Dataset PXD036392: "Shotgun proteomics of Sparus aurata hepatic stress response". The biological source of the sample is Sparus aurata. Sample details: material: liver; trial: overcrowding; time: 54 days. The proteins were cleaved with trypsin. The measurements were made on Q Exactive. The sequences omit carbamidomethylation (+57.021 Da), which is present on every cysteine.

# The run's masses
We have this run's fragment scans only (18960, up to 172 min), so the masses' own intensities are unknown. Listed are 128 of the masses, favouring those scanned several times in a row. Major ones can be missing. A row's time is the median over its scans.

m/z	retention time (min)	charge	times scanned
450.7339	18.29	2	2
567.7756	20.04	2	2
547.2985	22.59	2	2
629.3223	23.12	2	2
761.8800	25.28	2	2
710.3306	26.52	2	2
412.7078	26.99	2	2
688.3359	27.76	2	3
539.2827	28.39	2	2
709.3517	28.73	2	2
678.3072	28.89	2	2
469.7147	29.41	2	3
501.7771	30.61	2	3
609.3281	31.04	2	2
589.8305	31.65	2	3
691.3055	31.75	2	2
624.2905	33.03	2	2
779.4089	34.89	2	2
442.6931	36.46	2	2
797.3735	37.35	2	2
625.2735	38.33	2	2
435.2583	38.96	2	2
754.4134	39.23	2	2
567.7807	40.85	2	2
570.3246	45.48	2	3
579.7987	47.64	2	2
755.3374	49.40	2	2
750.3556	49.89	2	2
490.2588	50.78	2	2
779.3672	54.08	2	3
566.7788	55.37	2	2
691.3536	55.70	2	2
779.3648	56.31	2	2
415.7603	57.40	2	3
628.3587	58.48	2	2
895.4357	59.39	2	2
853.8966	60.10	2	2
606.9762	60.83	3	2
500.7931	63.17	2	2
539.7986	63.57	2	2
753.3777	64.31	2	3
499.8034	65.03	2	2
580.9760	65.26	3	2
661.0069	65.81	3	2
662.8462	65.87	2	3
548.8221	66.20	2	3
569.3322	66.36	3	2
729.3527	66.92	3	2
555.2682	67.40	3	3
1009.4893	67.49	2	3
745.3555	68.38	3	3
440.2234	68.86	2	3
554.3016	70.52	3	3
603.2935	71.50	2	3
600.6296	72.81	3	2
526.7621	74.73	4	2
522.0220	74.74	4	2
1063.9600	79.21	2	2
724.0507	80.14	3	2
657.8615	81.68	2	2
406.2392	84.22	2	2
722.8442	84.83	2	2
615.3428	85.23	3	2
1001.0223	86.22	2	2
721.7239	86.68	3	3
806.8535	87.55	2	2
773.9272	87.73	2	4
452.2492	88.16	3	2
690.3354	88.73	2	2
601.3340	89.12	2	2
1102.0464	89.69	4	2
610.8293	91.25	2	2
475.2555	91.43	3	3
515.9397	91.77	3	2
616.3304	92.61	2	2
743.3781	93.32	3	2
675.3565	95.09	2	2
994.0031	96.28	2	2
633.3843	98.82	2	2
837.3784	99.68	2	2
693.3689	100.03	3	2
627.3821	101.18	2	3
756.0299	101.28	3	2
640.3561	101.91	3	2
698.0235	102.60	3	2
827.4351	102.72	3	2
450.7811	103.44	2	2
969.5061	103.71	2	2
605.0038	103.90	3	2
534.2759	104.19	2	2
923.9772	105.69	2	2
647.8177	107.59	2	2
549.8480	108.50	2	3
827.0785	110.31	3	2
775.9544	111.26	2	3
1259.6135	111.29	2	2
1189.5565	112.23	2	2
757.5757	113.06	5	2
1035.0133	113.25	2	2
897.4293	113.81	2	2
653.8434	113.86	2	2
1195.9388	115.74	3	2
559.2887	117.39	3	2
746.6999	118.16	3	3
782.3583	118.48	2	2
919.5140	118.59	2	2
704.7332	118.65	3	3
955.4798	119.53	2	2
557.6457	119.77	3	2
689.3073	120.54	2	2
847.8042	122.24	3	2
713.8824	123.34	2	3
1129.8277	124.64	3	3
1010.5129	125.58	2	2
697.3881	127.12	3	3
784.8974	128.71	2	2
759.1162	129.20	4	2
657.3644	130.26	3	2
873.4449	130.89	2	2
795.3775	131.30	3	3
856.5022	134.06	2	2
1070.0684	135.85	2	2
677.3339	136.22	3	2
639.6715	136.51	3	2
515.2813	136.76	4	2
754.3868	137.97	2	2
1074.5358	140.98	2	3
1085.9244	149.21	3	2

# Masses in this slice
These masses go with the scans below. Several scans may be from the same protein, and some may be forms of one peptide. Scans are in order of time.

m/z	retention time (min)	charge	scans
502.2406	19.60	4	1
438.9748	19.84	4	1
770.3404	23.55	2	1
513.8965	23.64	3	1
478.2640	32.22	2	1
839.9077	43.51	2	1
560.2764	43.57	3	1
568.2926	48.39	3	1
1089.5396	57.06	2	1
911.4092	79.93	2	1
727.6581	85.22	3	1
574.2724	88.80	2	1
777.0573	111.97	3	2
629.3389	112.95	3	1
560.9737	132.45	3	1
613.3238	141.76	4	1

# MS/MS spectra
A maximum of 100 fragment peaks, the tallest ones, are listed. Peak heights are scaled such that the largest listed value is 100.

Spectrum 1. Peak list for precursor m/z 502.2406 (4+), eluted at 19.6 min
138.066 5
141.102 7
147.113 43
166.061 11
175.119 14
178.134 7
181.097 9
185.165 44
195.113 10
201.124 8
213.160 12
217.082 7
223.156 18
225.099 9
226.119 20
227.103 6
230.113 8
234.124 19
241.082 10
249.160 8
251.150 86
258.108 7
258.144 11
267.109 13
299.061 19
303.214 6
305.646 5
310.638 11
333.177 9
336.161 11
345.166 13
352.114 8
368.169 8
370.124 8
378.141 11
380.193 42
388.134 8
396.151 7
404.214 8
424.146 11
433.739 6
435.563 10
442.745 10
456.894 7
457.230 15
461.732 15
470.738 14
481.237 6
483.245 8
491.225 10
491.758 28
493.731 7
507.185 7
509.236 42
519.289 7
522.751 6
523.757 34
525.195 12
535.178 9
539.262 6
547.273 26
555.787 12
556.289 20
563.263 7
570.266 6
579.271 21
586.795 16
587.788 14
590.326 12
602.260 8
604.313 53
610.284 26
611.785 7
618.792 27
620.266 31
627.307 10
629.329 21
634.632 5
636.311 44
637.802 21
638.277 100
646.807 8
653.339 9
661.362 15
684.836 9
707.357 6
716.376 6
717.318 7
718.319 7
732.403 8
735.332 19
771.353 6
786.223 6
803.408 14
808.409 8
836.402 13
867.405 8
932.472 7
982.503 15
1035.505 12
Best hit: LHEEEPPQNM[Oxidation]RPGAAGEK [0.99]
Ions assigned: 147.113 [y1]; 195.113 [internal-PP]; 223.156 [a2]; 226.119 [internal-PQ]; 227.103 [internal-EP]; 251.150 [b2]; 258.108 [internal-AGE]; 258.144 [y2-H2O]; 267.109 [internal-HE]; 310.638 [b5-H2O²⁺]; 333.177 [y3]; 368.169 [b6²⁺]; 370.124 [internal-EEE-H2O]; 378.141 [internal-HEE-H2O]; 380.193 [b3]; 388.134 [internal-EEE]; 396.151 [internal-HEE]; 404.214 [y4]; 456.894 [y13³⁺]; 491.225 [b4-H2O]; 491.758 [y10-CH4SO²⁺]; 509.236 [b4]; 523.757 [y10²⁺]; 525.195 [internal-HEEE]; 555.787 [y11-CH4SO²⁺]; 579.271 [y11-NH3²⁺]; 587.788 [y11²⁺]; 602.260 [b10-H2O²⁺]; 604.313 [y12-CH4SO²⁺]; 610.284 [a5]; 620.266 [b5-H2O]; 627.307 [y12-H2O²⁺]; 629.329 [y7]; 636.311 [y12²⁺]; 638.277 [b5]; 684.836 [y13²⁺]; 717.318 [b6-H2O]; 735.332 [b6]; 982.503 [y10-CH4SO]

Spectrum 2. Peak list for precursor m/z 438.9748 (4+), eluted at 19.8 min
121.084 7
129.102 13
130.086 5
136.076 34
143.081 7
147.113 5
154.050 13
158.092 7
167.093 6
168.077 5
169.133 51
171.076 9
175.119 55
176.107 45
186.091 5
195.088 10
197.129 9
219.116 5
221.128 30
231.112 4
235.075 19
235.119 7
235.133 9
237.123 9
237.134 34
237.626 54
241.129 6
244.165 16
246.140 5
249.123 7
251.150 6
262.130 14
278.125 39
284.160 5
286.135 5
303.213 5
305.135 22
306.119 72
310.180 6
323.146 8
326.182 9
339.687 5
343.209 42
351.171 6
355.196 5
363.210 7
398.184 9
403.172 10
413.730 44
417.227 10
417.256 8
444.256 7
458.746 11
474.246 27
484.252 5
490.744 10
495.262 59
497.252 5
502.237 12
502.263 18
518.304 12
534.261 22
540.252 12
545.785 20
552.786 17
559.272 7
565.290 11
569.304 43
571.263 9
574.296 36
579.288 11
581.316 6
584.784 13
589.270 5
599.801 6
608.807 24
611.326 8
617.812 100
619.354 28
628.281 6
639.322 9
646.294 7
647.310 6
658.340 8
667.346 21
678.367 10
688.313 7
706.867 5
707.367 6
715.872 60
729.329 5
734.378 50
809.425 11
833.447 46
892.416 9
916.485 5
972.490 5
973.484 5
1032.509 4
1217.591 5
Best hit: QGHPVSGTYTRPEPAR [0.99]
Ions assigned: 136.076 [Y immonium]; 158.092 [a2]; 167.093 [internal-GH-CO]; 168.077 [b2-H2O]; 169.133 [internal-PV-CO]; 175.119 [y1]; 195.088 [internal-GH]; 197.129 [internal-PV]; 235.119 [internal-HP]; 284.160 [internal-PVS]; 305.135 [b3-H2O]; 306.119 [b3-NH3]; 323.146 [b3]; 326.182 [y3-NH3]; 343.209 [y3]; 363.210 [y6²⁺]; 403.172 [b4-NH3]; 413.730 [y7²⁺]; 484.252 [internal-TRPE]; 495.262 [y8²⁺]; 502.237 [b5-NH3]; 545.785 [y9²⁺]; 565.290 [y10-H2O²⁺]; 569.304 [y5]; 574.296 [y10²⁺]; 589.270 [b6-NH3]; 608.807 [y11-H2O²⁺]; 617.812 [y11²⁺]; 646.294 [b7-NH3]; 658.340 [y12-H2O²⁺]; 667.346 [y12²⁺]; 706.867 [y13-H2O²⁺]; 707.367 [y13-H2O²⁺+i]; 715.872 [y13²⁺]; 809.425 [y7-NH3]; 972.490 [y8-NH3]; 1217.591 [y11-NH3]
Likely interfering peptide: GRDPNVPHAPTR/3 at m/z 439.57, with 444.256 [y4]; 540.252 [b5]; 581.316 [y5]; 639.322 [b6]; 678.367 [y6]

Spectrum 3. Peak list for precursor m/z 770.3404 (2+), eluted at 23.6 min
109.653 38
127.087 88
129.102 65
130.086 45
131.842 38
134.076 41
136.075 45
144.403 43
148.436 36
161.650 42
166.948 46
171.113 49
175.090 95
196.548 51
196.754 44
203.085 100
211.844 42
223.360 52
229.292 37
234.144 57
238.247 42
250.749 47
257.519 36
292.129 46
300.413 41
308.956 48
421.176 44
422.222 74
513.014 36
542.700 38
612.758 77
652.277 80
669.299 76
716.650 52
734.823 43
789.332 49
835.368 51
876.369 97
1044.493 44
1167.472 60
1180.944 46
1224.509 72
Best hit: AMIGYQSHDDTSSK [0.99]
Ions assigned: 129.102 [y1-H2O]; 130.086 [y1-NH3]; 136.075 [Y immonium]; 171.113 [internal-IG]; 175.090 [a2]; 203.085 [b2]; 234.144 [y2]; 292.129 [internal-YQ]; 422.222 [y4]; 612.758 [y11²⁺]; 652.277 [y6]; 669.299 [y12²⁺]; 734.823 [y13²⁺]; 789.332 [y7]; 876.369 [y8]; 1224.509 [y11]

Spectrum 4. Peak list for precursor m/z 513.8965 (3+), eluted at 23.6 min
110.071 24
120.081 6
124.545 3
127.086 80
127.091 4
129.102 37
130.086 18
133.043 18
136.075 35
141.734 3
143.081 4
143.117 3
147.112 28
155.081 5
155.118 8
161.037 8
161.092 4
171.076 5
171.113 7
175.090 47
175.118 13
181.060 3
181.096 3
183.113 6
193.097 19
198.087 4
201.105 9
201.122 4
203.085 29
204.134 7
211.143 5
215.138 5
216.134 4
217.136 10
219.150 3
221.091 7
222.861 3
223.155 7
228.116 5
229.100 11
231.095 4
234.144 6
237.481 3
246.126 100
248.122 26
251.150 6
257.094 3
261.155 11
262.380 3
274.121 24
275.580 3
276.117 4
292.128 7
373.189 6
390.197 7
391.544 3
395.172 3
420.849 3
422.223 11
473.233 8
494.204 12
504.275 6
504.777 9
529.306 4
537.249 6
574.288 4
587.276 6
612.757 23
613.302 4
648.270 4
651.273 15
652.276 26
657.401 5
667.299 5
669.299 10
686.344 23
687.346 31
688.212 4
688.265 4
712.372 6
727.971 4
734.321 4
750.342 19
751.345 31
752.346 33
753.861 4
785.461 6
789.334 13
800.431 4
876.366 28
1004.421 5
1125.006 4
Same neutral mass as scan 3, at another charge and at about the same time. Shared peaks include scan 3's b2, y2, y4, y6, y7, y8, y11²⁺ and y12²⁺.
Best hit: AMIGYQSHDDTSSK [0.99]
Ions assigned: 110.071 [H immonium]; 129.102 [y1-H2O]; 130.086 [y1-NH3]; 136.075 [Y immonium]; 147.112 [y1]; 161.092 [y3²⁺]; 175.090 [a2]; 203.085 [b2]; 216.134 [y2-H2O]; 234.144 [y2]; 276.117 [internal-TSS]; 373.189 [b4]; 395.172 [y7²⁺]; 422.223 [y4]; 494.204 [y9-NH3²⁺]; 537.249 [y5]; 612.757 [y11²⁺]; 652.276 [y6]; 669.299 [y12²⁺]; 734.321 [b7-NH3]; 751.345 [b7]; 789.334 [y7]; 876.366 [y8]; 1004.421 [y9]

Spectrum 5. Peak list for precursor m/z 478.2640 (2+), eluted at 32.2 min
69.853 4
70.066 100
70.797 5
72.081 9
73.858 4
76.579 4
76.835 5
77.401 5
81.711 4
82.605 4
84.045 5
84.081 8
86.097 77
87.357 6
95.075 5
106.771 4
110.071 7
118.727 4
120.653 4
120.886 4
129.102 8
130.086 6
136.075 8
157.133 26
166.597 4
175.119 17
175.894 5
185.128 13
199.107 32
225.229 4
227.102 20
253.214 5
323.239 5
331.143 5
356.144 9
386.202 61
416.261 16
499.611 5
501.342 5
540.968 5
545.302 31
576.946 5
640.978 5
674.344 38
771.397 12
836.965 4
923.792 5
Best hit: LAPEELQR [0.99]
Ions assigned: 70.066 [P immonium]; 84.045 [E-H2O immonium]; 86.097 [L/I immonium]; 157.133 [a2]; 175.119 [y1]; 185.128 [b2]; 199.107 [internal-PE-CO]; 227.102 [internal-PE]; 356.144 [internal-PEE]; 386.202 [y6²⁺]; 416.261 [y3]; 545.302 [y4]; 674.344 [y5]; 771.397 [y6]

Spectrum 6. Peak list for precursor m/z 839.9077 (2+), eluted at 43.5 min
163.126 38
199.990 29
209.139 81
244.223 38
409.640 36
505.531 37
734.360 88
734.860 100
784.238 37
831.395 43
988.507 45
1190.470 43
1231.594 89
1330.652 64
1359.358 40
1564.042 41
Best hit: NPHVQDQVQEELSR [0.90]
Ions assigned: 734.360 [y12²⁺]; 734.860 [y12²⁺+i]; 831.395 [precursor-NH3²⁺]; 988.507 [y8]; 1231.594 [y10]; 1330.652 [y11]

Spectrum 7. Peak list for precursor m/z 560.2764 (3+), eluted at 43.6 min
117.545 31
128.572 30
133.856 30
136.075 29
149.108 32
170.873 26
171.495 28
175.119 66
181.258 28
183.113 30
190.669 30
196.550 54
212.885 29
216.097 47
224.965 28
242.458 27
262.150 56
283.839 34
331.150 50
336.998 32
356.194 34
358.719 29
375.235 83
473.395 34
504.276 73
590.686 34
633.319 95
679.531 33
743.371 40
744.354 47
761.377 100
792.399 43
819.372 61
Best hit: NPHVQDQVQEELSR [0.99]
Ions assigned: 175.119 [y1]; 262.150 [y2]; 331.150 [b3-H2O]; 356.194 [internal-QVQ]; 375.235 [y3]; 504.276 [y4]; 633.319 [y5]; 743.371 [y6-H2O]; 744.354 [y6-NH3]; 761.377 [y6]; 819.372 [b7]

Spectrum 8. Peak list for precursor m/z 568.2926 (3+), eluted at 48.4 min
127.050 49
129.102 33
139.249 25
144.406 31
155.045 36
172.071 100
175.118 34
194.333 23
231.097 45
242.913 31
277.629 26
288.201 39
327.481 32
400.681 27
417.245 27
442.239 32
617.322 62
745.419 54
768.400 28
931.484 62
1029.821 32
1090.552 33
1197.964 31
Best hit: GNVTEISAADKAEELR [0.90]
Ions assigned: 155.045 [b2-NH3]; 172.071 [b2]; 175.118 [y1]; 231.097 [internal-TE]; 288.201 [y2]; 417.245 [y3]; 617.322 [y5]; 745.419 [y6]; 931.484 [y8]

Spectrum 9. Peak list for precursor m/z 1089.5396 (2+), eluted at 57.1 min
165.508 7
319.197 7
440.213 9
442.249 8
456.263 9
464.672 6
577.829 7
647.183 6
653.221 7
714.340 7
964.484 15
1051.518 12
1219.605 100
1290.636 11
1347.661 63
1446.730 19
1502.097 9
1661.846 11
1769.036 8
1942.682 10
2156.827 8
Best hit: LSTQSSQVGAPASGPASAGTFTR [0.90]
Ions assigned: 714.340 [b7-H2O]; 964.484 [y10]; 1051.518 [y11]; 1219.605 [y13]; 1290.636 [y14]; 1347.661 [y15]; 1446.730 [y16]

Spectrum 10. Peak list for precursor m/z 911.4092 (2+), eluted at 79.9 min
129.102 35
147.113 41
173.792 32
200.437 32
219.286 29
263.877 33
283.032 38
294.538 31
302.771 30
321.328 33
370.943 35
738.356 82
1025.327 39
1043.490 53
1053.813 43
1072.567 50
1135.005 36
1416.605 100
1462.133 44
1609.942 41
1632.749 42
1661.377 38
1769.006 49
Best hit: RFGYVDFASEEDMQK [0.90]
Ions assigned: 129.102 [y1-H2O]; 147.113 [y1]; 738.356 [b6]; 1043.490 [b9]; 1416.605 [b12]

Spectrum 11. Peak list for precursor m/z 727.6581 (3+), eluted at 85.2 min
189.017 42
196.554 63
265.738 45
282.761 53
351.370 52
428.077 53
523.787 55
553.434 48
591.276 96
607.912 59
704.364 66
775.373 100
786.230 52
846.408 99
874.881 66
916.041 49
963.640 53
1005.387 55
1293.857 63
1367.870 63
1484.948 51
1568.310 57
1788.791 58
Best hit: IRQFDDAEEEEDIWEEK [0.90]
Ions assigned: 591.276 [y4]; 704.364 [y5]; 775.373 [b6]; 846.408 [b7]

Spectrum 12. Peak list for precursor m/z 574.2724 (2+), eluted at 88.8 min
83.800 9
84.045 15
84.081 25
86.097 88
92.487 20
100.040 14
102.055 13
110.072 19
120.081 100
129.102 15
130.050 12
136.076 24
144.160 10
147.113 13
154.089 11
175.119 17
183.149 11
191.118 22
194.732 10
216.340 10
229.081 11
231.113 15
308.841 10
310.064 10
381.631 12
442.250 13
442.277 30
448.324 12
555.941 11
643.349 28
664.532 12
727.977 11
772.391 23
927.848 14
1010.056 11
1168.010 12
Best hit: [Acetyl]-GEFESNPLGR [0.99]
Ions assigned: 84.045 [E-H2O immonium]; 86.097 [L/I immonium]; 100.040 [b1]; 102.055 [E immonium]; 120.081 [F immonium]; 175.119 [y1]; 229.081 [b2]; 442.277 [y4]; 643.349 [y6]; 772.391 [y7]

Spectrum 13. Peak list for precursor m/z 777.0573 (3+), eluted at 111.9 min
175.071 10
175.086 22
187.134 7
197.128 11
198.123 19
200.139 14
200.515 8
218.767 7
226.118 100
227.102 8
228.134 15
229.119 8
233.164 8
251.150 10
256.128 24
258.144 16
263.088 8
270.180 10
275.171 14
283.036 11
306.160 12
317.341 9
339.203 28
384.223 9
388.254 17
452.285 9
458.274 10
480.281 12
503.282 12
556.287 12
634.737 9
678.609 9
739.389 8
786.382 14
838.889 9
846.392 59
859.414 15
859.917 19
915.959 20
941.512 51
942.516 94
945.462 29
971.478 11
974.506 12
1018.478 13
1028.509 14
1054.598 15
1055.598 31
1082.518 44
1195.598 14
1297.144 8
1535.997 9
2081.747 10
Best hit: SSVPQIFFNNIHVGGNDDLQK [0.99]
Ions assigned: 175.071 [b2]; 256.128 [b3-H2O]; 258.144 [y2-NH3]; 275.171 [y2]; 339.203 [internal-PQI]; 388.254 [y3]; 503.282 [y4]; 846.392 [y8]; 859.414 [y15²⁺]; 859.917 [y15²⁺+i]; 915.959 [y16²⁺]; 945.462 [y9]; 971.478 [y17-NH3²⁺]; 1028.509 [y18²⁺]; 1082.518 [y10]; 1195.598 [y11]
Likely interfering peptide: GVINILPGSGALVGQR/2 at m/z 775.95, with 270.180 [b3]; 384.223 [b4]; 941.512 [y10]; 1054.598 [y11]

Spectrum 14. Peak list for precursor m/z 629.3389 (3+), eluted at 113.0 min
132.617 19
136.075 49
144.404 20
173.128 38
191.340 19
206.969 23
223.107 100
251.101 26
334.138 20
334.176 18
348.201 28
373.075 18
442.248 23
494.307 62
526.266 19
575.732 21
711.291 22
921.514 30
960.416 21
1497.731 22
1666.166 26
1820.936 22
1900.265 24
Best hit: SYTVNSSILNAIEPHLK [0.60]
Ions assigned: 136.075 [Y immonium]; 223.107 [a2]; 251.101 [b2]; 334.138 [b3-H2O]; 348.201 [internal-PHL]; 494.307 [y4]; 921.514 [y8]

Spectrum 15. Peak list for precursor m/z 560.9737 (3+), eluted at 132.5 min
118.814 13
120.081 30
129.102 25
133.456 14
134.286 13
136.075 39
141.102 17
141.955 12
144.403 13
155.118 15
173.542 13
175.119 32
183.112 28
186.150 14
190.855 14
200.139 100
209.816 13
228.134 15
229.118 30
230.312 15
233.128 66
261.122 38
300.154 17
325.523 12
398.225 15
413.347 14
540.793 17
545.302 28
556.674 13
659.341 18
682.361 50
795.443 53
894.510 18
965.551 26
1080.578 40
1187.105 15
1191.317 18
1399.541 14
Best hit: NLPYIDAVIHEIQR [0.99]
Ions assigned: 136.075 [Y immonium]; 175.119 [y1]; 200.139 [a2]; 228.134 [b2]; 229.118 [internal-ID]; 233.128 [internal-PY-CO]; 261.122 [internal-PY]; 300.154 [internal-IDA]; 398.225 [y6²⁺]; 540.793 [y9²⁺]; 545.302 [y4]; 659.341 [internal-PYIDAV]; 682.361 [y5]; 795.443 [y6]; 894.510 [y7]; 965.551 [y8]; 1080.578 [y9]

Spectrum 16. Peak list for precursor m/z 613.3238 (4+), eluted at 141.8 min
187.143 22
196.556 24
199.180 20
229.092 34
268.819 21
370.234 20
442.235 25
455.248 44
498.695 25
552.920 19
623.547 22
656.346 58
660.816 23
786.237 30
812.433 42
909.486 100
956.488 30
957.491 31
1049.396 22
Best hit: KLIEDVEEMLNNLPGVTSVHGR [0.60]
Ions assigned: 229.092 [internal-NN]; 455.248 [y9²⁺]; 656.346 [y6]; 812.433 [y8]; 909.486 [y9]; 956.488 [b8]; 957.491 [b8+i]

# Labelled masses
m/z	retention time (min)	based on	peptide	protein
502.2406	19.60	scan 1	LHEEEPPQNM[Oxidation]RPGAAGEK	EIF2A
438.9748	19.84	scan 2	QGHPVSGTYTRPEPAR	Sulfurtransferase (A0A671WIK7)
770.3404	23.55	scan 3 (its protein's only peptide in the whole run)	AMIGYQSHDDTSSK	eif4e1c (rests on one peptide)
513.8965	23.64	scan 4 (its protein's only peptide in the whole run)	AMIGYQSHDDTSSK	eif4e1c (rests on one peptide)
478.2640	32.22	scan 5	LAPEELQR	Zgc:152951 (A0A671XD13)
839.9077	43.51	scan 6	NPHVQDQVQEELSR	Cytochrome P450 2K1-like (A0A671YLX0)
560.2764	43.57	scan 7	NPHVQDQVQEELSR	Cytochrome P450 2K1-like (A0A671YLX0)
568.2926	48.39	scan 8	GNVTEISAADKAEELR	XPNPEP1
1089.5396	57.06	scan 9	LSTQSSQVGAPASGPASAGTFTR	chitinase (A0A671UVJ1)
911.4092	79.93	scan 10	RFGYVDFASEEDMQK	ncl
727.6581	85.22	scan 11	IRQFDDAEEEEDIWEEK	PPP6R2
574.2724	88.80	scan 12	[Acetyl]-GEFESNPLGR	Zgc:152951 (A0A671XD13)
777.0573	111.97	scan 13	SSVPQIFFNNIHVGGNDDLQK	Zgc:152951 (A0A671XD13)
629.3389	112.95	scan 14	SYTVNSSILNAIEPHLK (uncertain)	PPP6R2, if the peptide is right
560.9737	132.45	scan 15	NLPYIDAVIHEIQR	Cytochrome P450 2K1-like (A0A671YLX0)
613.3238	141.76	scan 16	KLIEDVEEMLNNLPGVTSVHGR (uncertain)	PSMD13, if the peptide is right

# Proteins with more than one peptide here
- Scans 5, 12 and 13: 3 peptides of Zgc:152951 (zgc:152951, A0A671XD13). These scans cover residues 2-11 and 59-87 of its 492 residues.
- Scans 6, 7 and 15: 2 peptides of Cytochrome P450 2K1-like (LOC115574775, A0A671YLX0). These scans cover residues 330-343 and 357-370 of its 522 residues.